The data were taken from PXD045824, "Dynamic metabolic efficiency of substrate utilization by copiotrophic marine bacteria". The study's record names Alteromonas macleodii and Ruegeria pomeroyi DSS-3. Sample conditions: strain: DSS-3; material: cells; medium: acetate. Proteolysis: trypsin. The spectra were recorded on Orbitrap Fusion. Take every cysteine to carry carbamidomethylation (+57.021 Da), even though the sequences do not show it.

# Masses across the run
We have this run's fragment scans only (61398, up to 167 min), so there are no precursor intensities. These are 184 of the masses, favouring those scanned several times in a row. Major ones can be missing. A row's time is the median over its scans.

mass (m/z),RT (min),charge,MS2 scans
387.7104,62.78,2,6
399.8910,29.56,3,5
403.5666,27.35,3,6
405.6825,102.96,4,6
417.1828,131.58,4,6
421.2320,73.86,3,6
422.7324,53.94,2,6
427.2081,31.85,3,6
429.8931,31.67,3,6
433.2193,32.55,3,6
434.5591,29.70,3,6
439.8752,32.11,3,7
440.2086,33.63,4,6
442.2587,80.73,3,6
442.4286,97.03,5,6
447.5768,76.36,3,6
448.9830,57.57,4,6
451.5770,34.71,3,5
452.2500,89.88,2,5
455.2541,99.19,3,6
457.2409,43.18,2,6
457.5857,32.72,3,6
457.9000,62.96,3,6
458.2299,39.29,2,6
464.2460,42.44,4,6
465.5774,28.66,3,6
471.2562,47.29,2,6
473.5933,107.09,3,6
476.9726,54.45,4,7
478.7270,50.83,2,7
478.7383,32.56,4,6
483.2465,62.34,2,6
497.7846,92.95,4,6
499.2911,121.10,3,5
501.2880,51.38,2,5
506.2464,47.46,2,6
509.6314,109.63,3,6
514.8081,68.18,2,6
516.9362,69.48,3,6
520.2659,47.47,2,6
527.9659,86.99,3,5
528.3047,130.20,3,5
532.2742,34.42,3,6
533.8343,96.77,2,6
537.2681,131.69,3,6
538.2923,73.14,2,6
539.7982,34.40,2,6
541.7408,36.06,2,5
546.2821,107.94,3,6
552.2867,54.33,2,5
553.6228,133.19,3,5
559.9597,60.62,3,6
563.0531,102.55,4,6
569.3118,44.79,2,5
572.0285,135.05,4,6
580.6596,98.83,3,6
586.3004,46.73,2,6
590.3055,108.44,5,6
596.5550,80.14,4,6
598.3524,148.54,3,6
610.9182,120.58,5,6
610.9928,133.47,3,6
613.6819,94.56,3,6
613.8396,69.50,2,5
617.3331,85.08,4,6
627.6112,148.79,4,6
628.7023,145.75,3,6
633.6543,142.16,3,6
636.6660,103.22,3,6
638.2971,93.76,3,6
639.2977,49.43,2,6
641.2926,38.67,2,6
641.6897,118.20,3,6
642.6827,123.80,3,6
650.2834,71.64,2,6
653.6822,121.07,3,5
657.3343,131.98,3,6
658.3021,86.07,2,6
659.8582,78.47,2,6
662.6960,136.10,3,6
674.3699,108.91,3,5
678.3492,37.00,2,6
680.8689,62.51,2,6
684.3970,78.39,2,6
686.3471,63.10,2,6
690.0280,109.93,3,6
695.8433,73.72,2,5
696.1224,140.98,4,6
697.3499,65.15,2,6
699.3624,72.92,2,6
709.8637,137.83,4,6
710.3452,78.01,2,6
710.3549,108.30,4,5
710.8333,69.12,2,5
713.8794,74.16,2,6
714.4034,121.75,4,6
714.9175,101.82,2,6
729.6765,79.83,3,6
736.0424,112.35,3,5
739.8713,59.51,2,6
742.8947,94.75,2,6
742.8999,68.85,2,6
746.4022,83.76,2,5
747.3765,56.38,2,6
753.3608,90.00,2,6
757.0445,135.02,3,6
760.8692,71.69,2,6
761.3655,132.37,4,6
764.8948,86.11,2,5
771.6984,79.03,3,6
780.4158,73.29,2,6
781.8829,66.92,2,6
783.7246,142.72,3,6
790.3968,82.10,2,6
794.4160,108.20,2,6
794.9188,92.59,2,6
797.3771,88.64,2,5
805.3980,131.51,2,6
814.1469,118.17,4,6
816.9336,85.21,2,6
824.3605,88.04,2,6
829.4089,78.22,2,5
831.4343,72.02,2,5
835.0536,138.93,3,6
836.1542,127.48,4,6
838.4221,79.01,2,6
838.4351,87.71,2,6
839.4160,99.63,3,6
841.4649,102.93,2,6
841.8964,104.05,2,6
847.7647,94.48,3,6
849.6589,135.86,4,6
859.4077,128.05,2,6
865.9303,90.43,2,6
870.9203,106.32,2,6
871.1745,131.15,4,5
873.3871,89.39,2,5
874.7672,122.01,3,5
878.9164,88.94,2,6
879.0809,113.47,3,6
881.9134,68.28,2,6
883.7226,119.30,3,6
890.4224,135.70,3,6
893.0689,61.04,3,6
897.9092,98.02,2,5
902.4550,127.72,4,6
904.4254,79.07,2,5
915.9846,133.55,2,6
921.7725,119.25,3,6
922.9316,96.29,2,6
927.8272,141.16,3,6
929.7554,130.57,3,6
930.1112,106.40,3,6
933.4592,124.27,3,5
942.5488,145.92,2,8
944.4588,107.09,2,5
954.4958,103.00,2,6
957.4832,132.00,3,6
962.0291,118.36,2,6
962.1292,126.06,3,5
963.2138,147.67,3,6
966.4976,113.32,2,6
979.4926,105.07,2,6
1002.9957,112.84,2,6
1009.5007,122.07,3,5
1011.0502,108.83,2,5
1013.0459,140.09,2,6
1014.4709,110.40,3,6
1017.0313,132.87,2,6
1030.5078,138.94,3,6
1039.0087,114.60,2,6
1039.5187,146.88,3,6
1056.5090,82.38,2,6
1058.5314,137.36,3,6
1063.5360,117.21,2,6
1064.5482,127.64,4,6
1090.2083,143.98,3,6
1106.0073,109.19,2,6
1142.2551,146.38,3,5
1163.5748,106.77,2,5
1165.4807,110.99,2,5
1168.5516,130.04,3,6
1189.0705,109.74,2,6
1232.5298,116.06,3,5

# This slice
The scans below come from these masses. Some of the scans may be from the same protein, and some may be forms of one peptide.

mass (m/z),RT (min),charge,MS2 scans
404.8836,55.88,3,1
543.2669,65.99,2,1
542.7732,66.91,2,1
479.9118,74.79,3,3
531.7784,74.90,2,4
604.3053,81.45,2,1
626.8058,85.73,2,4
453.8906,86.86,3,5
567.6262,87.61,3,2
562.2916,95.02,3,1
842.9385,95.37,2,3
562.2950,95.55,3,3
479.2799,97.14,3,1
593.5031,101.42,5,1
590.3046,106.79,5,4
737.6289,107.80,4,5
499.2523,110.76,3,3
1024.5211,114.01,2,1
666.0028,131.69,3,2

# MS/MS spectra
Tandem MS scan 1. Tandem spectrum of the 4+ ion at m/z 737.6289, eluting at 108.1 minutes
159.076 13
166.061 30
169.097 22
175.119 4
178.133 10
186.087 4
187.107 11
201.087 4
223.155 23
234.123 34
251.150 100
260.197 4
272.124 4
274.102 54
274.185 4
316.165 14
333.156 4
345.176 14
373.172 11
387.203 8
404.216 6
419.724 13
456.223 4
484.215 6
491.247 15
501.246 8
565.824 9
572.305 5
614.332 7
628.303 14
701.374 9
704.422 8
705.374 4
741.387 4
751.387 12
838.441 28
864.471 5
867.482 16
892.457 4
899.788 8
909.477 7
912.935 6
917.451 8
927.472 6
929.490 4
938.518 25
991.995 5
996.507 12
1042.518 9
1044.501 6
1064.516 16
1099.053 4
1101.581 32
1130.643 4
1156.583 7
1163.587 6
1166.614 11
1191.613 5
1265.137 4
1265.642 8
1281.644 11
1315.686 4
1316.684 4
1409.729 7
Interpreted peaks: 404.216 -> y4; 491.247 -> y5; 628.303 -> y6; 741.387 -> y7; 838.441 -> y8; 419.724 -> y8++; 909.477 -> y9; 996.507 -> y10; 1166.614 -> y12; 1281.644 -> y13; 1409.729 -> y14; 705.374 -> y14++; 927.472 -> y18++; 991.995 -> y19++; 1042.518 -> y20++; 1099.053 -> y21++; 1265.137 -> y24++; 899.788 -> y26+++; 251.150 -> b2; 751.387 -> b7; 864.471 -> b8; 892.457 -> y9-NH3; 223.155 -> a2; 159.076 -> int(SA); 169.097 -> int(PA); 186.087 -> int(AN); 201.087 -> int(EA); 316.165 -> int(PAF); 333.156 -> int(FAN); 373.172 -> int(DGLS); 387.203 -> int(PAFA); 501.246 -> int(PAFAN); 614.332 -> int(PAFANL); 1265.642 -> y24++ isotope
Possible identities:
- LHPAFANLTEAEMIKDGLSAPLHSGAEK [confident]
From: TRAP transporter solute receptor, TAXI family (SPO2187, Q5LRE3)

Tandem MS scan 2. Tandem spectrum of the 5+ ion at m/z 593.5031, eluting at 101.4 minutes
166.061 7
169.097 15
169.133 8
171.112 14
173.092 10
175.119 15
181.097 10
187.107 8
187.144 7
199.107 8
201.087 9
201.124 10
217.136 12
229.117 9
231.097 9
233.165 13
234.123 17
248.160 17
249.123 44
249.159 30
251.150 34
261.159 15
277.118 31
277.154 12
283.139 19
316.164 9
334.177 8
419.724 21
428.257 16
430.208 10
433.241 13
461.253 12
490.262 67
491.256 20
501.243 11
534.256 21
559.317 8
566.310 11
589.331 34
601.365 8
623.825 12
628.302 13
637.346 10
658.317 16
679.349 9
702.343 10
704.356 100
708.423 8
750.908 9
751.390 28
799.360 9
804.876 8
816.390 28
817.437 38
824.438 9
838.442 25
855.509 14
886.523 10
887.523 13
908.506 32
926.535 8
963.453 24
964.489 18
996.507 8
Compared with scan 1, this peptide measures about 15.99 Da heavier. Recurring here: that scan's b2, b7, y6, y8, y8++ and y10.
Interpreted peaks: 628.302 -> y6; 838.442 -> y8; 419.724 -> y8++; 996.507 -> y10; 251.150 -> b2; 566.310 -> b5; 637.346 -> b6; 751.390 -> b7
Possible identities:
- LHPAFANLTEAEM[Oxidation]IKDGLSAPLHSGAEK [fairly confident]
From: TRAP transporter solute receptor, TAXI family (SPO2187, Q5LRE3)
Apparently also in the isolation window: LYGAEPANFLDVGGGATK (3+), giving 248.160 -> y2; 277.154 -> b2; 334.177 -> b3; 433.241 -> y5; 490.262 -> y6; 534.256 -> b5; 589.331 -> y7; 702.343 -> b7; 704.356 -> y8; 816.390 -> b8; 817.437 -> y9; 963.453 -> b9

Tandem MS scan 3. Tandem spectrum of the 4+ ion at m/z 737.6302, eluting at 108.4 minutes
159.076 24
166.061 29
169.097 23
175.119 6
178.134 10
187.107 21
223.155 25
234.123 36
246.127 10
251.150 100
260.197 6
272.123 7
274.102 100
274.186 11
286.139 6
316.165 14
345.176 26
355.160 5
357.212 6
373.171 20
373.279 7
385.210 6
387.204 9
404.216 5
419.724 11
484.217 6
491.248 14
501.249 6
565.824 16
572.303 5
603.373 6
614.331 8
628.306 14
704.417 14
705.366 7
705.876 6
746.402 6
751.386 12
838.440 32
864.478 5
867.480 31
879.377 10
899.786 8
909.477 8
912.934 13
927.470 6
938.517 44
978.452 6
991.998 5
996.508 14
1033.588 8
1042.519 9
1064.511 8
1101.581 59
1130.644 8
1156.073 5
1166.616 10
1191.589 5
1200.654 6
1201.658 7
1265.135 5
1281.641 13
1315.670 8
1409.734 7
The same precursor as scan 1 and at about the same time. The peaks in common include scan 1's y13, y14, y14++, y18++, y19++, y20++, y24++ and y26+++.
Interpreted peaks: 404.216 -> y4; 491.248 -> y5; 246.127 -> y5++; 628.306 -> y6; 838.440 -> y8; 419.724 -> y8++; 909.477 -> y9; 996.508 -> y10; 1166.616 -> y12; 1281.641 -> y13; 1409.734 -> y14; 705.366 -> y14++; 927.470 -> y18++; 991.998 -> y19++; 1042.519 -> y20++; 1156.073 -> y22++; 1191.589 -> y23++; 1265.135 -> y24++; 899.786 -> y26+++; 251.150 -> b2; 751.386 -> b7; 864.478 -> b8; 223.155 -> a2; 286.139 -> int(DGL); 316.165 -> int(PAF); 357.212 -> int(IKD); 373.171 -> int(DGLS); 387.204 -> int(PAFA); 614.331 -> int(PAFANL)
Possible identities:
- LHPAFANLTEAEMIKDGLSAPLHSGAEK [confident]
From: TRAP transporter solute receptor, TAXI family (SPO2187, Q5LRE3)

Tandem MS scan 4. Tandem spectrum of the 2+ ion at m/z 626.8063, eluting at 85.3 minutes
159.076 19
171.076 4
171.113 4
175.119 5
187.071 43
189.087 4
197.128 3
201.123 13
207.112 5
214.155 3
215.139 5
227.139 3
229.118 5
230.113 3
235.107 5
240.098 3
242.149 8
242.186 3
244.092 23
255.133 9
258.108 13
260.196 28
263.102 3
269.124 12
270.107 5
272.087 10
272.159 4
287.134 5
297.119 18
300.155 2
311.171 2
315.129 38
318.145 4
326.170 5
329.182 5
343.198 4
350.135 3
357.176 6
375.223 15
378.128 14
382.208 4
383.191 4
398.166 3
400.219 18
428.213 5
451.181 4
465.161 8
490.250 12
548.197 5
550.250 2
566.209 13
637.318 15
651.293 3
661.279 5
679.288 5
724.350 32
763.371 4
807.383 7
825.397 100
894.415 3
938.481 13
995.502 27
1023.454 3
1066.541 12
Interpreted peaks: 260.196 -> y2; 375.223 -> y3; 490.250 -> y4; 637.318 -> y5; 724.350 -> y6; 825.397 -> y7; 938.481 -> y8; 995.502 -> y9; 1066.541 -> y10; 187.071 -> b2; 258.108 -> b3; 315.129 -> b4; 428.213 -> b5; 242.186 -> y2-H2O; 807.383 -> y7-H2O; 240.098 -> b3-H2O; 297.119 -> b4-H2O; 159.076 -> a2; 230.113 -> a3; 287.134 -> a4; 400.219 -> a5; 171.076 -> int(TS-H2O); 171.113 -> int(GI); 189.087 -> int(TS); 197.128 -> int(IT-H2O); 201.123 -> int(DL-CO); 207.112 -> int(SF-CO); 215.139 -> int(IT); 229.118 -> int(DL); 235.107 -> int(SF); 242.149 -> int(AGI); 244.092 -> int(DAG); 263.102 -> int(FD); 272.159 -> int(GIT); 343.198 -> int(AGIT); 350.135 -> int(SFD); 357.176 -> int(DAGI); 378.128 -> int(FDD); 451.181 -> int(TSFD); 465.161 -> int(SFDD)
Possible identities:
- ADAGITSFDDLK [confident]
From: TRAP transporter solute receptor, TAXI family (SPO2187, Q5LRE3)

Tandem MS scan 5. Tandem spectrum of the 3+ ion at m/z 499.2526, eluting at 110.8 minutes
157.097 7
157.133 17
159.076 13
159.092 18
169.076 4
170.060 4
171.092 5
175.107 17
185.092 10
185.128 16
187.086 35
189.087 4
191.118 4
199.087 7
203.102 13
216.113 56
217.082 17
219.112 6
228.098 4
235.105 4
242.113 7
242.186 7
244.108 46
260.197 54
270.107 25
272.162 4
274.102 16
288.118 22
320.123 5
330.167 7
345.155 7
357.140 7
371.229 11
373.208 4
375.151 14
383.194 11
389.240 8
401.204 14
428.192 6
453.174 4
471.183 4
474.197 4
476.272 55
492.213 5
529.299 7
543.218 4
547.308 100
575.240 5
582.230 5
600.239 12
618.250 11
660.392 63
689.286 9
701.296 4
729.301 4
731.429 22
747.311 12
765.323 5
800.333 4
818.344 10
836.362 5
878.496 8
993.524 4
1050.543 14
Interpreted peaks: 260.197 -> y2; 389.240 -> y3; 476.272 -> y4; 547.308 -> y5; 660.392 -> y6; 731.429 -> y7; 878.496 -> y8; 993.524 -> y9; 1050.543 -> y10; 244.108 -> b2; 345.155 -> b3; 618.250 -> b6; 765.323 -> b7; 836.362 -> b8; 242.186 -> y2-H2O; 371.229 -> y3-H2O; 529.299 -> y5-H2O; 428.192 -> b4-H2O; 600.239 -> b6-H2O; 747.311 -> b7-H2O; 818.344 -> b8-H2O; 216.113 -> a2; 157.133 -> int(AL-CO); 159.076 -> int(TG); 175.107 -> int(TT-CO); 185.092 -> int(TT-H2O); 185.128 -> int(AL); 189.087 -> int(SE-CO); 191.118 -> int(FA-CO); 203.102 -> int(TT); 217.082 -> int(SE); 219.112 -> int(FA); 270.107 -> int(ASE-H2O); 272.162 -> int(LAS); 274.102 -> int(TGD); 288.118 -> int(ASE); 320.123 -> int(GDF); 330.167 -> int(SEL); 375.151 -> int(TTGD); 401.204 -> int(LASE); 159.092 -> imm. W
Possible identities:
- GWTTGDFALASELK [confident]
From: TRAP transporter solute receptor, TAXI family (SPO2187, Q5LRE3)

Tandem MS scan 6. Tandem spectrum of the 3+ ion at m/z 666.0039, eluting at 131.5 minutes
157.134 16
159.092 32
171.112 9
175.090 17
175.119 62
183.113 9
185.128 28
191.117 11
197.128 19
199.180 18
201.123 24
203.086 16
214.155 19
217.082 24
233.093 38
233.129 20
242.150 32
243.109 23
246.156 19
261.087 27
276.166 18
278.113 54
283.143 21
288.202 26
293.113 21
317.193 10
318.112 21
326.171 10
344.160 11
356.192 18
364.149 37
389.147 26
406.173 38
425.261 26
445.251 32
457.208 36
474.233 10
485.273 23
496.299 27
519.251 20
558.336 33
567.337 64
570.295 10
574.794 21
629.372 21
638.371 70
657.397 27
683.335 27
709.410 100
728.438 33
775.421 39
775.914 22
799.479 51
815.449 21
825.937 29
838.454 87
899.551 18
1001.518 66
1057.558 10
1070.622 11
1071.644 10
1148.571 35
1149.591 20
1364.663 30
Interpreted peaks: 175.119 -> y1; 288.202 -> y2; 425.261 -> y3; 496.299 -> y4; 567.337 -> y5; 638.371 -> y6; 709.410 -> y7; 838.454 -> y8; 1001.518 -> y9; 1148.571 -> y10; 574.794 -> y10++; 1364.663 -> y12; 278.113 -> b2; 406.173 -> b3; 519.251 -> b4; 261.087 -> b2-NH3; 389.147 -> b3-NH3; 183.113 -> int(LS-H2O); 201.123 -> int(LS); 214.155 -> int(QL-CO); 217.082 -> int(SE); 242.150 -> int(QL); 243.109 -> int(NQ); 293.113 -> int(YE); 356.192 -> int(NQL); 364.149 -> int(SEF)
Possible identities:
- YNQLLSEFYEAAAAHLR [confident]
From: Precorrin-2 C20-methyltransferase (cobI, Q5LPI2)

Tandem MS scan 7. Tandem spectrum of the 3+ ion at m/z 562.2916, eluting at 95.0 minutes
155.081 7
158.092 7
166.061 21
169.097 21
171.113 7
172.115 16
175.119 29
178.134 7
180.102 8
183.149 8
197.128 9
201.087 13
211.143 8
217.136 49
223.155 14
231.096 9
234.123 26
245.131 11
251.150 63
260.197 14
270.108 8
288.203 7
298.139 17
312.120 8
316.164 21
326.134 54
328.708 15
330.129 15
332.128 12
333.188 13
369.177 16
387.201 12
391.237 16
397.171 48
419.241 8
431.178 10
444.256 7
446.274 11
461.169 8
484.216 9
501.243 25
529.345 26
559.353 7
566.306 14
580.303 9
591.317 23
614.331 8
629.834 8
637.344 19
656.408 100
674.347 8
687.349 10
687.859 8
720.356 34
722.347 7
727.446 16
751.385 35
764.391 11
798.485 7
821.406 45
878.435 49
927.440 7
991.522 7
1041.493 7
Compared with scan 2, the neutral mass is about 1278.63 Da lighter. Shared peaks include scan 2's b2, b5, b6 and b7.
Interpreted peaks: 260.197 -> y2; 391.237 -> y3; 591.317 -> y5; 720.356 -> y6; 821.406 -> y7; 251.150 -> b2; 419.241 -> b4; 566.306 -> b5; 637.344 -> b6; 751.385 -> b7; 223.155 -> a2; 312.120 -> int(EAE-H2O); 316.164 -> int(PAF); 330.129 -> int(EAE); 332.128 -> int(AEM); 387.201 -> int(PAFA); 431.178 -> int(TEAE); 461.169 -> int(EAEM); 501.243 -> int(PAFAN); 614.331 -> int(PAFANL)
Possible identities:
- LHPAFANLTEAEMIK [fairly confident]
From: TRAP transporter solute receptor, TAXI family (SPO2187, Q5LRE3)

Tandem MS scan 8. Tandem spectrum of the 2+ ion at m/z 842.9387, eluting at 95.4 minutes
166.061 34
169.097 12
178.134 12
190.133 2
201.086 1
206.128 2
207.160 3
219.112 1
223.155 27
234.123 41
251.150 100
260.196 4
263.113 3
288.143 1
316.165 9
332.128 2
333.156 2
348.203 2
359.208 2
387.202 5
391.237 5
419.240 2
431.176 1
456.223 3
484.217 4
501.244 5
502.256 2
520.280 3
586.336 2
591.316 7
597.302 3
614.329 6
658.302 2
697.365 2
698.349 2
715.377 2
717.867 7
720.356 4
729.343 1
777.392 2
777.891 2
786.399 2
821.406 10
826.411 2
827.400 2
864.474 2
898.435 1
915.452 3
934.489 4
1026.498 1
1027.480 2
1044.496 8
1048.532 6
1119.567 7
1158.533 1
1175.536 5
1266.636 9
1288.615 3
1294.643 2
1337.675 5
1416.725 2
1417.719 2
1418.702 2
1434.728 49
The same neutral mass as scan 7, at another charge and at about the same time. Shared peaks include that scan's b2, b4, y2, y3, y5, y6 and y7.
Interpreted peaks: 260.196 -> y2; 391.237 -> y3; 520.280 -> y4; 591.316 -> y5; 720.356 -> y6; 821.406 -> y7; 934.489 -> y8; 1048.532 -> y9; 1119.567 -> y10; 1266.636 -> y11; 1337.675 -> y12; 1434.728 -> y13; 717.867 -> y13++; 786.399 -> y14++; 251.150 -> b2; 348.203 -> b3; 419.240 -> b4; 864.474 -> b8; 1294.643 -> b12; 1416.725 -> y13-H2O; 777.392 -> y14-H2O++; 777.891 -> y14-NH3++; 223.155 -> a2; 169.097 -> int(PA); 201.086 -> int(EA); 219.112 -> int(AF); 316.165 -> int(PAF); 332.128 -> int(AEM); 333.156 -> int(FAN); 387.202 -> int(PAFA); 431.176 -> int(TEAE); 501.244 -> int(PAFAN); 614.329 -> int(PAFANL); 1417.719 -> y13-H2O isotope
Possible identities:
- LHPAFANLTEAEMIK [confident]
From: TRAP transporter solute receptor, TAXI family (SPO2187, Q5LRE3)

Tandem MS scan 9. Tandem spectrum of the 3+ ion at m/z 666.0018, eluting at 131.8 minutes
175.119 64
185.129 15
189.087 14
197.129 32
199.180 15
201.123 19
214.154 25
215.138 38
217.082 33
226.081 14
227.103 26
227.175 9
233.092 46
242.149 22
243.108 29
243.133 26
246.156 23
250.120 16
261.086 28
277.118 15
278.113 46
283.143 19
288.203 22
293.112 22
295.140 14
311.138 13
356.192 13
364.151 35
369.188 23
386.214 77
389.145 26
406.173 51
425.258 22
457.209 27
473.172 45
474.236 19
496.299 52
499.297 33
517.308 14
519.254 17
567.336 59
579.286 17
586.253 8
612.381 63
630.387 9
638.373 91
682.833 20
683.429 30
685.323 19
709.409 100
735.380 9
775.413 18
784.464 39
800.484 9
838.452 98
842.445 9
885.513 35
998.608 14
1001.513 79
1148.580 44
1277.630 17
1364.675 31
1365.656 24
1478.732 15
Same precursor as scan 6 and at about the same time. Recurring here: that scan's y3, y4, y5, y6, y7, y8, y9 and y10.
Interpreted peaks: 175.119 -> y1; 288.203 -> y2; 425.258 -> y3; 496.299 -> y4; 567.336 -> y5; 638.373 -> y6; 709.409 -> y7; 838.452 -> y8; 1001.513 -> y9; 1148.580 -> y10; 1277.630 -> y11; 682.833 -> y12++; 278.113 -> b2; 406.173 -> b3; 519.254 -> b4; 261.086 -> b2-NH3; 389.145 -> b3-NH3; 250.120 -> a2; 189.087 -> int(SE-CO); 199.180 -> int(LL-CO); 201.123 -> int(LS); 214.154 -> int(QL-CO); 217.082 -> int(SE); 227.175 -> int(LL); 242.149 -> int(QL); 243.108 -> int(NQ); 277.118 -> int(EF); 283.143 -> int(FY-CO); 293.112 -> int(YE); 311.138 -> int(FY); 356.192 -> int(NQL); 364.151 -> int(SEF)
Possible identities:
- YNQLLSEFYEAAAAHLR [confident]
From: Precorrin-2 C20-methyltransferase (cobI, Q5LPI2)
Apparently also in the isolation window: ELAPEMDIVITTALIPNR (3+), giving 243.133 -> b2; 386.214 -> y3; 499.297 -> y4; 612.381 -> y5; 784.464 -> y7; 885.513 -> y8

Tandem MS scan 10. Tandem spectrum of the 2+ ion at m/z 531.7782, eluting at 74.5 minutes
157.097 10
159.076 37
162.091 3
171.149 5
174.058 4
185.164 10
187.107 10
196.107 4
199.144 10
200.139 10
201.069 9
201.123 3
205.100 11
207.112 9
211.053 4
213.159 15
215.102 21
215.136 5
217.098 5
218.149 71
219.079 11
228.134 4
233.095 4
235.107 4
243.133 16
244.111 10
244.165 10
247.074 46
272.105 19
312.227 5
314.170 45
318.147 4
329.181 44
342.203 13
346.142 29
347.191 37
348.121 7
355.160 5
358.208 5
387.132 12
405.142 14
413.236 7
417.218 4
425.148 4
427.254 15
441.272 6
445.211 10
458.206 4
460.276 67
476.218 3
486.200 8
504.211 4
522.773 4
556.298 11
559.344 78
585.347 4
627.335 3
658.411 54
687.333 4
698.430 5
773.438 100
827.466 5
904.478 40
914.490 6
Interpreted peaks: 218.149 -> y2; 347.191 -> y3; 460.276 -> y4; 559.344 -> y5; 658.411 -> y6; 773.438 -> y7; 904.478 -> y8; 159.076 -> b2; 405.142 -> b4; 504.211 -> b5; 200.139 -> y2-H2O; 201.123 -> y2-NH3; 329.181 -> y3-H2O; 272.105 -> b3-H2O; 387.132 -> b4-H2O; 486.200 -> b5-H2O; 476.218 -> a5; 522.773 -> precursor-H2O++; 171.149 -> int(VV-CO); 185.164 -> int(VL-CO); 187.107 -> int(DV-CO); 199.144 -> int(VV); 205.100 -> int(TM-CO); 213.159 -> int(VL); 215.102 -> int(DV); 215.136 -> int(LE-CO); 219.079 -> int(MD-CO); 233.095 -> int(TM); 243.133 -> int(LE); 247.074 -> int(MD); 312.227 -> int(VVL); 314.170 -> int(DVV); 342.203 -> int(VLE); 346.142 -> int(MDV); 348.121 -> int(TMD); 413.236 -> int(VLEA); 427.254 -> int(DVVL); 441.272 -> int(VVLE); 445.211 -> int(MDVV)
Possible identities:
- GTMDVVLEAK [confident]
From: TRAP transporter solute receptor, TAXI family (SPO2187, Q5LRE3)

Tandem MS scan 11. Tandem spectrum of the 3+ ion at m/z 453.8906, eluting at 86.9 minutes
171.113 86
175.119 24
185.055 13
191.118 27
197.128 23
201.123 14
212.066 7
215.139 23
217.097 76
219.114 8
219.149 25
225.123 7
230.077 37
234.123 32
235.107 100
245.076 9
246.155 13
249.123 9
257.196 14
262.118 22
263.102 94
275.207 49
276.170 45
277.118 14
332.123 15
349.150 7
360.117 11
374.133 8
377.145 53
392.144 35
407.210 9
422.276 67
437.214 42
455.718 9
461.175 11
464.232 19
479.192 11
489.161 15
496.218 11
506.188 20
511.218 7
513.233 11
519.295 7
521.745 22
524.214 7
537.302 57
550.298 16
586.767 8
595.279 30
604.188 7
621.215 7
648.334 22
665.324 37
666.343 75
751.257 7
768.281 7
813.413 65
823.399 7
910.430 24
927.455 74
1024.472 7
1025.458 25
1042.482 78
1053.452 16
Interpreted peaks: 275.207 -> y2; 422.276 -> y3; 537.302 -> y4; 666.343 -> y5; 813.413 -> y6; 407.210 -> y6++; 927.455 -> y7; 464.232 -> y7++; 1042.482 -> y8; 521.745 -> y8++; 595.279 -> y9++; 171.113 -> b2; 257.196 -> y2-H2O; 519.295 -> y4-H2O; 648.334 -> y5-H2O; 910.430 -> y7-NH3; 455.718 -> y7-NH3++; 1024.472 -> y8-H2O; 1025.458 -> y8-NH3; 513.233 -> y8-NH3++; 586.767 -> y9-NH3++; 230.077 -> int(DN); 234.123 -> int(NF-CO); 235.107 -> int(FD-CO); 245.076 -> int(ED); 249.123 -> int(FE-CO); 262.118 -> int(NF); 263.102 -> int(FD); 276.170 -> int(FK); 277.118 -> int(FE); 374.133 -> int(FED-H2O); 377.145 -> int(FDN); 392.144 -> int(FED); 506.188 -> int(DNFE); 524.214 -> int(FDNF)
Possible identities:
- AVFDNFEDFKK [confident]
From: TRAP transporter solute receptor, TAXI family (SPO2187, Q5LRE3)

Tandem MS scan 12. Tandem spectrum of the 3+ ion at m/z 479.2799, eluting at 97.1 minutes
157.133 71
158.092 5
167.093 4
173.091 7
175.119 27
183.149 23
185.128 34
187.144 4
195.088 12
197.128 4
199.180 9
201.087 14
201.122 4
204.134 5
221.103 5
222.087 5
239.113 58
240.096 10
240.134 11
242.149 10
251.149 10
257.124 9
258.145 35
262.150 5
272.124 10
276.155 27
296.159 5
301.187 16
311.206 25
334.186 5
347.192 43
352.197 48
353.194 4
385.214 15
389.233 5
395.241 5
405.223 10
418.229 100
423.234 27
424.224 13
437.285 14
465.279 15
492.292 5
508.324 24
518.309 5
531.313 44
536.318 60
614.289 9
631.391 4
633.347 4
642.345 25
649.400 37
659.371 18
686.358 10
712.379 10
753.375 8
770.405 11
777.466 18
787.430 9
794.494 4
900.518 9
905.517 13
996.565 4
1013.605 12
Interpreted peaks: 276.155 -> y2; 347.192 -> y3; 418.229 -> y4; 531.313 -> y5; 659.371 -> y6; 787.430 -> y7; 900.518 -> y8; 1013.605 -> y9; 185.128 -> b2; 423.234 -> b4; 536.318 -> b5; 649.400 -> b6; 777.466 -> b7; 389.233 -> b7++; 905.517 -> b8; 258.145 -> y2-H2O; 642.345 -> y6-NH3; 770.405 -> y7-NH3; 385.214 -> y7-H2O++; 996.565 -> y9-NH3; 405.223 -> b4-H2O; 518.309 -> b5-H2O; 631.391 -> b6-H2O; 157.133 -> a2; 395.241 -> a4; 508.324 -> a5; 173.091 -> int(AE-CO); 201.087 -> int(AE); 221.103 -> int(TH-H2O); 239.113 -> int(TH); 242.149 -> int(IQ); 251.149 -> int(HL); 257.124 -> int(QQ); 272.124 -> int(AAE); 334.186 -> int(LTH-H2O); 352.197 -> int(LTH); 465.279 -> int(LTHL); 492.292 -> int(HLIQ)
Possible identities:
- ALTHLIQQLAAEK [confident]
From: Uncharacterized protein (SPOA0095, Q5LLD3)

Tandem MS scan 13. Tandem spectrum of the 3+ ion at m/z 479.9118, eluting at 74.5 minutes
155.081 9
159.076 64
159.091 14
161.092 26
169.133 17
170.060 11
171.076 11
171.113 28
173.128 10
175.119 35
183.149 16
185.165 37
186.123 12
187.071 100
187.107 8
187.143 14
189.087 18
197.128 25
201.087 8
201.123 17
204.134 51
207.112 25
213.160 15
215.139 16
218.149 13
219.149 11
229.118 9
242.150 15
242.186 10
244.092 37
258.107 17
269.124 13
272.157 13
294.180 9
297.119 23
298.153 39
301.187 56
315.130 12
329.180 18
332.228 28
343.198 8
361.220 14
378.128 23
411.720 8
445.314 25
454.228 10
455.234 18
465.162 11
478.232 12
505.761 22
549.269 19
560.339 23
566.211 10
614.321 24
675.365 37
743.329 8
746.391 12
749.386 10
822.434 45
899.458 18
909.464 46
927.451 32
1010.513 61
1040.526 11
Compared with scan 4, the neutral mass is about 185.12 Da heavier. The peaks in common include scan 4's b2, b3 and b4. Shifted by that mass: that scan's y2 to 445.314 (y4 here), y3 to 560.339 (y5 here), y4 to 675.365 (y6 here), y5 to 822.434 (y7 here), y6 to 909.464 (y8 here).
Interpreted peaks: 204.134 -> y2; 332.228 -> y3; 445.314 -> y4; 560.339 -> y5; 675.365 -> y6; 822.434 -> y7; 411.720 -> y7++; 909.464 -> y8; 455.234 -> y8++; 1010.513 -> y9; 505.761 -> y9++; 187.071 -> b2; 258.107 -> b3; 315.130 -> b4; 186.123 -> y2-H2O; 187.107 -> y2-NH3; 272.157 -> y5-NH3++; 329.180 -> y6-H2O++; 297.119 -> b4-H2O; 159.076 -> a2; 161.092 -> int(TS-CO); 171.076 -> int(TS-H2O); 171.113 -> int(GI); 187.143 -> int(IT-CO); 189.087 -> int(TS); 197.128 -> int(IT-H2O); 201.123 -> int(DL-CO); 215.139 -> int(IT); 229.118 -> int(DL); 242.150 -> int(AGI); 242.186 -> int(LK); 244.092 -> int(DAG); 343.198 -> int(AGIT); 378.128 -> int(FDD); 465.162 -> int(SFDD)
Possible identities:
- ADAGITSFDDLKGK [confident]
From: TRAP transporter solute receptor, TAXI family (SPO2187, Q5LRE3)

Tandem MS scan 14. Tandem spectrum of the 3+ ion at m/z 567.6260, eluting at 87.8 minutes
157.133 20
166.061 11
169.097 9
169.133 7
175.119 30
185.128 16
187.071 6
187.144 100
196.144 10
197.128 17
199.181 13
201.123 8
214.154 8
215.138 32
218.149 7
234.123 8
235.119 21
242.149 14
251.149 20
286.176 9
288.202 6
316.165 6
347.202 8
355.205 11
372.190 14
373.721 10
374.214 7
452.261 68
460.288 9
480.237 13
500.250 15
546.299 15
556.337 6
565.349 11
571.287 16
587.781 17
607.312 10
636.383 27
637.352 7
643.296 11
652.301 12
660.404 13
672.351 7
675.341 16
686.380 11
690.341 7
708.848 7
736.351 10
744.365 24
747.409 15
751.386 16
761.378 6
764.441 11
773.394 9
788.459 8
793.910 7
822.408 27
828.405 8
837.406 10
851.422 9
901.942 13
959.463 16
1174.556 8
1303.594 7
Compared with scan 8, the neutral mass is about 15.99 Da heavier. Shared peaks include scan 8's b2. Shifted by that mass: scan 8's y5 to 607.312, y6 to 736.351, y7 to 837.406.
Interpreted peaks: 607.312 -> y5; 736.351 -> y6; 837.406 -> y7; 251.149 -> b2; 637.352 -> b6; 751.386 -> b7; 672.351 -> y6-CH4SO
Possible identities:
- LHPAFANLTEAEM[Oxidation]IK [fairly confident]
From: TRAP transporter solute receptor, TAXI family (SPO2187, Q5LRE3)

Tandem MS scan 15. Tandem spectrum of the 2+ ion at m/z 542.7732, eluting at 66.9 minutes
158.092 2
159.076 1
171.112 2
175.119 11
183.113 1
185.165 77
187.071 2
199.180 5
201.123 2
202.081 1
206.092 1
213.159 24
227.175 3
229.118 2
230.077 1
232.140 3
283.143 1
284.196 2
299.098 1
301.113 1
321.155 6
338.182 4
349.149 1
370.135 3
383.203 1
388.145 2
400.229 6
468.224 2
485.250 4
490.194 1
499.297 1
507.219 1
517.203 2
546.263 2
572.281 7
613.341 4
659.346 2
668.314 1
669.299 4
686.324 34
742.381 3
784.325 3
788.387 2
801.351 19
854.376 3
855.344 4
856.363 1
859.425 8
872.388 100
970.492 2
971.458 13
Interpreted peaks: 175.119 -> y1; 338.182 -> y2; 485.250 -> y3; 572.281 -> y4; 686.324 -> y5; 801.351 -> y6; 872.388 -> y7; 971.458 -> y8; 213.159 -> b2; 284.196 -> b3; 158.092 -> y1-NH3; 321.155 -> y2-NH3; 468.224 -> y3-NH3; 668.314 -> y5-H2O; 669.299 -> y5-NH3; 784.325 -> y6-NH3; 854.376 -> y7-H2O; 185.165 -> a2; 159.076 -> int(AD-CO); 171.112 -> int(VA); 187.071 -> int(AD); 202.081 -> int(NS); 230.077 -> int(DN); 301.113 -> int(ADN); 349.149 -> int(NSF); 388.145 -> int(ADNS)
Possible identities:
- LVADNSFYR [confident]
From: TRAP transporter solute receptor, TAXI family (SPO2187, Q5LRE3)

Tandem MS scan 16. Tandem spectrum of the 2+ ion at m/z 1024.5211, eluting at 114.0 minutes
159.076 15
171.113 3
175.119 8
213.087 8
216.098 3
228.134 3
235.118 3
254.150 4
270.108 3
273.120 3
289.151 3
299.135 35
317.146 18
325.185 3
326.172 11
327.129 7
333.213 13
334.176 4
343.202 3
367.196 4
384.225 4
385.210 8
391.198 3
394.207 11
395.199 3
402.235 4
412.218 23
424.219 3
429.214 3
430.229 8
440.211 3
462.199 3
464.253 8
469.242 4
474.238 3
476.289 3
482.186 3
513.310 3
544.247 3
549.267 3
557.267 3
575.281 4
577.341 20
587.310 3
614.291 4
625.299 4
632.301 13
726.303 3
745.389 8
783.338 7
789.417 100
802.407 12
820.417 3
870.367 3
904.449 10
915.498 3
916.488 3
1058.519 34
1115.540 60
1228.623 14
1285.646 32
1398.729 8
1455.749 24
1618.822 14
Interpreted peaks: 333.213 -> y3; 464.253 -> y4; 577.341 -> y5; 789.417 -> y7; 904.449 -> y8; 1058.519 -> y10; 1115.540 -> y11; 1228.623 -> y12; 1285.646 -> y13; 1398.729 -> y14; 1455.749 -> y15; 1618.822 -> y16; 159.076 -> b2; 216.098 -> b3; 317.146 -> b4; 430.229 -> b5; 820.417 -> b9; 549.267 -> y11-H2O++; 299.135 -> b4-H2O; 412.218 -> b5-H2O; 575.281 -> b6-H2O; 632.301 -> b7-H2O; 745.389 -> b8-H2O; 802.407 -> b9-H2O; 915.498 -> b10-H2O; 289.151 -> a4; 402.235 -> a5; 171.113 -> int(GL); 213.087 -> int(DP); 228.134 -> int(GLG); 270.108 -> int(PGD); 325.185 -> int(GLGP); 326.172 -> int(PDL); 327.129 -> int(GPGD); 334.176 -> int(IYG); 391.198 -> int(YGLG); 482.186 -> int(PGDPD); 544.247 -> int(PDLMS)
Possible identities:
- SAGTIYGLGLGPGDPDLMSVK [confident]
From: Precorrin-2 C20-methyltransferase (cobI, Q5LPI2)

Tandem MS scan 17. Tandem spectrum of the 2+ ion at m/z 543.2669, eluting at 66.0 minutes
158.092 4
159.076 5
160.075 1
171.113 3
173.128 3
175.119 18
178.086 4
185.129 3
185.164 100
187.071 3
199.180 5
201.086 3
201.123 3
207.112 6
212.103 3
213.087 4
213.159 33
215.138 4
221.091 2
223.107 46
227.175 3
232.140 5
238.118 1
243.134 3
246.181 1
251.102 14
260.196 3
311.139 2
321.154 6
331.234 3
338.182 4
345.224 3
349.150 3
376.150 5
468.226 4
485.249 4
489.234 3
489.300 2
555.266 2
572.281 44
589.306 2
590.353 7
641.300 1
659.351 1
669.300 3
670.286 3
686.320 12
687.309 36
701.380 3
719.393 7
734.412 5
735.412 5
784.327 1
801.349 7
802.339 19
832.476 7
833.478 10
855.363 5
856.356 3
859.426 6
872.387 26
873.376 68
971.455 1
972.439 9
Compared with scan 15, the neutral mass is about 0.99 Da heavier. Shared peaks include that scan's b2, y1, y2, y3 and y4. Moved by the same mass: scan 15's y5 to 687.309, y6 to 802.339, y7 to 873.376, y8 to 972.439.
Interpreted peaks: 175.119 -> y1; 338.182 -> y2; 485.249 -> y3; 572.281 -> y4; 687.309 -> y5; 802.339 -> y6; 873.376 -> y7; 972.439 -> y8; 213.159 -> b2; 158.092 -> y1-NH3; 321.154 -> y2-NH3; 468.226 -> y3-NH3; 669.300 -> y5-H2O; 670.286 -> y5-NH3; 784.327 -> y6-H2O; 855.363 -> y7-H2O; 185.164 -> a2; 159.076 -> int(AD-CO); 171.113 -> int(VA); 187.071 -> int(AD); 311.139 -> int(FY)
Possible identities:
- LVADN[Deamidated]SFYR [confident]
From: TRAP transporter solute receptor, TAXI family (SPO2187, Q5LRE3)

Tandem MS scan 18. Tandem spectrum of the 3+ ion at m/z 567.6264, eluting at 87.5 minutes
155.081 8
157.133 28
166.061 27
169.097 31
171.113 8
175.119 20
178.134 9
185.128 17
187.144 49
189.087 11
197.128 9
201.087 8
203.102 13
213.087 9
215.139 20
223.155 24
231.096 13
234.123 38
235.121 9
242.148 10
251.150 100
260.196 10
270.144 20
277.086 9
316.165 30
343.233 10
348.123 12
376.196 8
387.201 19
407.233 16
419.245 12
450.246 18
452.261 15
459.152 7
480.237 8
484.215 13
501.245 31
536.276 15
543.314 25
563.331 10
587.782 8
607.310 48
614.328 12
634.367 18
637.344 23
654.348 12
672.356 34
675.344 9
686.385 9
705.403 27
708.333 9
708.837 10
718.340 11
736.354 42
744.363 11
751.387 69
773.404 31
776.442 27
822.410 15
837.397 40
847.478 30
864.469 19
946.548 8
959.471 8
The same precursor as scan 14 and at about the same time. The peaks in common include that scan's b2, b6, b7, y5, y6 and y7.
Interpreted peaks: 260.196 -> y2; 407.233 -> y3; 536.276 -> y4; 607.310 -> y5; 736.354 -> y6; 837.397 -> y7; 251.150 -> b2; 637.344 -> b6; 751.387 -> b7; 376.196 -> b7++; 864.469 -> b8; 343.233 -> y3-CH4SO; 543.314 -> y5-CH4SO; 718.340 -> y6-H2O; 773.404 -> y7-CH4SO; 223.155 -> a2; 316.165 -> int(PAF); 348.123 -> int(AEM[Oxidation]); 387.201 -> int(PAFA); 501.245 -> int(PAFAN); 614.328 -> int(PAFANL)
Possible identities:
- LHPAFANLTEAEM[Oxidation]IK [confident]
From: TRAP transporter solute receptor, TAXI family (SPO2187, Q5LRE3)
Apparently also in the isolation window: TIAIESGAHFEGSVQR (3+), giving 175.119 -> y1; 215.139 -> b2; 672.356 -> b7; 675.344 -> y6; 822.410 -> y7; 959.471 -> y8

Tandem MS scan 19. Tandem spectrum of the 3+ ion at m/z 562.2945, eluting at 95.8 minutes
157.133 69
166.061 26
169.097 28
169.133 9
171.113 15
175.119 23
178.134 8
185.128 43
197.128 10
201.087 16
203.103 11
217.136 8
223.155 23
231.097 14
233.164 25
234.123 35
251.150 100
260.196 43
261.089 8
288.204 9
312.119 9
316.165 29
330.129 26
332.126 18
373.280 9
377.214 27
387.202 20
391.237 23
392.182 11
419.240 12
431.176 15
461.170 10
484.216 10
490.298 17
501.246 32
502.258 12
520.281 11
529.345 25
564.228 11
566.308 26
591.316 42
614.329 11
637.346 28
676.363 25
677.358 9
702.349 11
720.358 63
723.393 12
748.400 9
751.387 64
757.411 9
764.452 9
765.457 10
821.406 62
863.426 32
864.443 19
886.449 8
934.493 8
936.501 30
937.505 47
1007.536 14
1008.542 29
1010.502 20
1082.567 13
The same neutral mass as scan 8, in a different charge state and at about the same time. Shared peaks include that scan's b4, y2, y3, y4, y5, y6, y7 and y8.
Interpreted peaks: 260.196 -> y2; 391.237 -> y3; 520.281 -> y4; 591.316 -> y5; 720.358 -> y6; 821.406 -> y7; 934.493 -> y8; 251.150 -> b2; 419.240 -> b4; 566.308 -> b5; 637.346 -> b6; 751.387 -> b7; 702.349 -> y6-H2O; 223.155 -> a2; 723.393 -> a7; 312.119 -> int(EAE-H2O); 316.165 -> int(PAF); 330.129 -> int(EAE); 332.126 -> int(AEM); 387.202 -> int(PAFA); 431.176 -> int(TEAE); 461.170 -> int(EAEM); 501.246 -> int(PAFAN); 614.329 -> int(PAFANL)
Possible identities:
- LHPAFANLTEAEMIK [confident]
From: TRAP transporter solute receptor, TAXI family (SPO2187, Q5LRE3)
Apparently also in the isolation window: LAGDIDYILK (2+), giving 185.128 -> b2; 373.280 -> y3; 764.452 -> y6; 936.501 -> y8; 1007.536 -> y9

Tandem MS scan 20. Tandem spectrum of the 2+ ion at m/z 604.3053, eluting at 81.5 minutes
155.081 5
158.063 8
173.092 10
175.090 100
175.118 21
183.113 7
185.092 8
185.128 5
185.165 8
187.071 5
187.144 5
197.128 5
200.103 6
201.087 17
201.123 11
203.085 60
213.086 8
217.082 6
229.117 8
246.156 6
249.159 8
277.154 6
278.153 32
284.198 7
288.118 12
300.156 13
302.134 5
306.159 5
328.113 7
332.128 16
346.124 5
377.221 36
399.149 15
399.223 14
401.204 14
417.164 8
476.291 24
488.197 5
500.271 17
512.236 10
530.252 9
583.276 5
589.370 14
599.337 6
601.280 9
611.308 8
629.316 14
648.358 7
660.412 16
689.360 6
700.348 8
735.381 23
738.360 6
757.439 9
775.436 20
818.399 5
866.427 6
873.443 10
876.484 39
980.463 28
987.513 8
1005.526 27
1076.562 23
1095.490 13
Interpreted peaks: 278.153 -> y2; 377.221 -> y3; 476.291 -> y4; 589.370 -> y5; 660.412 -> y6; 775.436 -> y7; 876.484 -> y8; 1005.526 -> y9; 1076.562 -> y10; 203.085 -> b2; 332.128 -> b3; 987.513 -> y9-H2O; 175.090 -> a2; 173.092 -> int(AE-CO); 185.128 -> int(AL); 187.071 -> int(DA); 201.087 -> int(AE); 217.082 -> int(TD); 284.198 -> int(ALV); 288.118 -> int(TDA); 300.156 -> int(DAL); 302.134 -> int(AET); 328.113 -> int(ETD-H2O); 346.124 -> int(ETD); 399.223 -> int(DALV); 401.204 -> int(TDAL); 417.164 -> int(AETD)
Possible identities:
- MAETDALVVMK [confident]
From: Precorrin-2 C20-methyltransferase (cobI, Q5LPI2)

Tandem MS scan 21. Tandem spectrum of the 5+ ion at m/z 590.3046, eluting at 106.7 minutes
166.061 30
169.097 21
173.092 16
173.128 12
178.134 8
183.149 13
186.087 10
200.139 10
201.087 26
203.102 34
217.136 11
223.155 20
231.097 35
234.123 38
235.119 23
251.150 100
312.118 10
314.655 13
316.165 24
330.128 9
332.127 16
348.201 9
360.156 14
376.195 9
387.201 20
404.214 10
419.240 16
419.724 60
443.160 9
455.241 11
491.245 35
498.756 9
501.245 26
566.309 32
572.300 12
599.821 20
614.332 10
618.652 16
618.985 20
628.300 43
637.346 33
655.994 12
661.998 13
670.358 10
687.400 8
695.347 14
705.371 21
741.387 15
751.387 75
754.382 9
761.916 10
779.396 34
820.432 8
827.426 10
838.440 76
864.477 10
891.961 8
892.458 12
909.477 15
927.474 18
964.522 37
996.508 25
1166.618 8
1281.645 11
The same neutral mass as scan 1, in a different charge state. Shared peaks include scan 1's y8, y8++, y9, y10, y12, y13, y14++ and y18++.
Interpreted peaks: 404.214 -> y4; 491.245 -> y5; 628.300 -> y6; 314.655 -> y6++; 741.387 -> y7; 838.440 -> y8; 419.724 -> y8++; 909.477 -> y9; 455.241 -> y9++; 996.508 -> y10; 498.756 -> y10++; 1166.618 -> y12; 1281.645 -> y13; 705.371 -> y14++; 761.916 -> y15++; 827.426 -> y16++; 891.961 -> y17++; 927.474 -> y18++; 618.652 -> y18+++; 695.347 -> y20+++; 251.150 -> b2; 348.201 -> b3; 419.240 -> b4; 566.309 -> b5; 637.346 -> b6; 751.387 -> b7; 376.195 -> b7++; 864.477 -> b8; 820.432 -> y8-H2O; 892.458 -> y9-NH3; 223.155 -> a2; 169.097 -> int(PA); 173.092 -> int(EA-CO); 186.087 -> int(AN); 201.087 -> int(EA); 203.102 -> int(TE-CO); 231.097 -> int(TE); 235.119 -> int(HP); 312.118 -> int(EAE-H2O); 316.165 -> int(PAF); 330.128 -> int(EAE); 332.127 -> int(AEM); 387.201 -> int(PAFA); 501.245 -> int(PAFAN); 614.332 -> int(PAFANL); 618.985 -> y18+++ isotope
Possible identities:
- LHPAFANLTEAEMIKDGLSAPLHSGAEK [confident]
From: TRAP transporter solute receptor, TAXI family (SPO2187, Q5LRE3)

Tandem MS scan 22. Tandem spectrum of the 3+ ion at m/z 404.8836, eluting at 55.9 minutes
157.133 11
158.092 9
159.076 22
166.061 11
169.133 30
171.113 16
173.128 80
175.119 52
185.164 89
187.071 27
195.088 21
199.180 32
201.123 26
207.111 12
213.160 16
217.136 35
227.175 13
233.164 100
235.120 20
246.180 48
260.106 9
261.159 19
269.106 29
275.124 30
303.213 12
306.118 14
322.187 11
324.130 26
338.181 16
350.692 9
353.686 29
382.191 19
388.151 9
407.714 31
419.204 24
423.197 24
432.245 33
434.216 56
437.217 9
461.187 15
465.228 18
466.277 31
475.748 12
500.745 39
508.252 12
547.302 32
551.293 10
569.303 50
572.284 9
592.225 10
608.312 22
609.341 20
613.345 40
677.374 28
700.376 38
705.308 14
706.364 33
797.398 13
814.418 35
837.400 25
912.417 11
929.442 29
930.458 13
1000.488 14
Compared with scan 15, the neutral mass is about 128.10 Da heavier. Recurring here: that scan's b2. Moved by the same mass: scan 15's y1 to 303.213 (y2 here), y2 to 466.277 (y3 here), y3 to 613.345 (y4 here), y4 to 700.376 (y5 here), y5 to 814.418 (y6 here).
Interpreted peaks: 303.213 -> y2; 466.277 -> y3; 613.345 -> y4; 700.376 -> y5; 350.692 -> y5++; 814.418 -> y6; 407.714 -> y6++; 929.442 -> y7; 465.228 -> y7++; 1000.488 -> y8; 500.745 -> y8++; 213.160 -> b2; 797.398 -> y6-NH3; 912.417 -> y7-NH3; 185.164 -> a2
Possible identities:
- LVADNSFYRK [confident]
From: TRAP transporter solute receptor, TAXI family (SPO2187, Q5LRE3)
Apparently also in the isolation window: FLIMHHGEVK (3+), giving 246.180 -> y2; 261.159 -> b2; 432.245 -> y4; 569.303 -> y5; 706.364 -> y6; 837.400 -> y7

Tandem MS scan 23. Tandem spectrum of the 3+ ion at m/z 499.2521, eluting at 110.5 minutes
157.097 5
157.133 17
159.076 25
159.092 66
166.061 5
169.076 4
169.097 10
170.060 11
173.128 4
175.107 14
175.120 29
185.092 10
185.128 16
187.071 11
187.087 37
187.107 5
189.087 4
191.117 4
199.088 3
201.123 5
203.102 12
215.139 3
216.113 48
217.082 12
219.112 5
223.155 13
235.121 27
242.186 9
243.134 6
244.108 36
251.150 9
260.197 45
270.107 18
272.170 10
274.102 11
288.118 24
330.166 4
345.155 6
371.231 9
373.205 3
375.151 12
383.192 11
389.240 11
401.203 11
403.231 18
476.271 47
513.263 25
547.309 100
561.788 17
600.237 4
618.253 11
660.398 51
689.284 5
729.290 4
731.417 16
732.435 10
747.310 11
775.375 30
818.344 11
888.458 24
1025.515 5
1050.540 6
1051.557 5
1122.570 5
Same precursor as scan 5 and at about the same time. Recurring here: that scan's b3, b6, y2, y3, y4, y5, y6 and y10.
Interpreted peaks: 260.197 -> y2; 389.240 -> y3; 476.271 -> y4; 547.309 -> y5; 660.398 -> y6; 1050.540 -> y10; 244.108 -> b2; 345.155 -> b3; 618.253 -> b6; 242.186 -> y2-H2O; 371.231 -> y3-H2O; 600.237 -> b6-H2O; 747.310 -> b7-H2O; 818.344 -> b8-H2O; 216.113 -> a2; 157.133 -> int(AL-CO); 159.076 -> int(TG); 175.107 -> int(TT-CO); 185.092 -> int(TT-H2O); 185.128 -> int(AL); 189.087 -> int(SE-CO); 191.117 -> int(FA-CO); 203.102 -> int(TT); 215.139 -> int(EL-CO); 217.082 -> int(SE); 219.112 -> int(FA); 243.134 -> int(EL); 270.107 -> int(ASE-H2O); 274.102 -> int(TGD); 288.118 -> int(ASE); 330.166 -> int(SEL); 375.151 -> int(TTGD); 401.203 -> int(LASE); 403.231 -> int(FALA); 159.092 -> imm. W
Possible identities:
- GWTTGDFALASELK [confident]
From: TRAP transporter solute receptor, TAXI family (SPO2187, Q5LRE3)

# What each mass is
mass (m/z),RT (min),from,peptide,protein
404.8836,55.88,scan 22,LVADNSFYRK,"TRAP transporter solute receptor, TAXI family (Q5LRE3)"
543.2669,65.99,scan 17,LVADN[Deamidated]SFYR,"TRAP transporter solute receptor, TAXI family (Q5LRE3)"
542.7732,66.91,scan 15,LVADNSFYR,"TRAP transporter solute receptor, TAXI family (Q5LRE3)"
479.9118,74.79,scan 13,ADAGITSFDDLKGK,"TRAP transporter solute receptor, TAXI family (Q5LRE3)"
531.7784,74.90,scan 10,GTMDVVLEAK,"TRAP transporter solute receptor, TAXI family (Q5LRE3)"
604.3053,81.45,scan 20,MAETDALVVMK,cobI
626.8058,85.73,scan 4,ADAGITSFDDLK,"TRAP transporter solute receptor, TAXI family (Q5LRE3)"
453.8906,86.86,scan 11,AVFDNFEDFKK,"TRAP transporter solute receptor, TAXI family (Q5LRE3)"
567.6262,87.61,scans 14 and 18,LHPAFANLTEAEM[Oxidation]IK,"TRAP transporter solute receptor, TAXI family (Q5LRE3)"
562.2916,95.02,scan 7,LHPAFANLTEAEMIK,"TRAP transporter solute receptor, TAXI family (Q5LRE3)"
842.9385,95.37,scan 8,LHPAFANLTEAEMIK,"TRAP transporter solute receptor, TAXI family (Q5LRE3)"
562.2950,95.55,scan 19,LHPAFANLTEAEMIK,"TRAP transporter solute receptor, TAXI family (Q5LRE3)"
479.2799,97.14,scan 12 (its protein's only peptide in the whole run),ALTHLIQQLAAEK,Uncharacterized protein (Q5LLD3) (rests on one peptide)
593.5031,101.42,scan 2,LHPAFANLTEAEM[Oxidation]IKDGLSAPLHSGAEK,"TRAP transporter solute receptor, TAXI family (Q5LRE3)"
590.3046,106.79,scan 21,LHPAFANLTEAEMIKDGLSAPLHSGAEK,"TRAP transporter solute receptor, TAXI family (Q5LRE3)"
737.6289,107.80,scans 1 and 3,LHPAFANLTEAEMIKDGLSAPLHSGAEK,"TRAP transporter solute receptor, TAXI family (Q5LRE3)"
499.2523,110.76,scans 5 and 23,GWTTGDFALASELK,"TRAP transporter solute receptor, TAXI family (Q5LRE3)"
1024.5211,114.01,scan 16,SAGTIYGLGLGPGDPDLMSVK,cobI
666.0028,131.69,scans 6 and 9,YNQLLSEFYEAAAAHLR,cobI

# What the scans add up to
- Scans 1, 2, 3, 4, 5, 7, 8, 10, 11, 13, 14, 15, 17, 18, 19, 21, 22 and 23: 9 peptides of TRAP transporter solute receptor, TAXI family (SPO2187, Q5LRE3). These scans cover residues 138-151, 164-187, 236-245 and 286-324 of its 333 residues.
- Scans 6, 9, 16 and 20: 3 peptides of Precorrin-2 C20-methyltransferase (cobI, Q5LPI2). These scans cover residues 2-22, 77-93 and 172-182 of its 242 residues.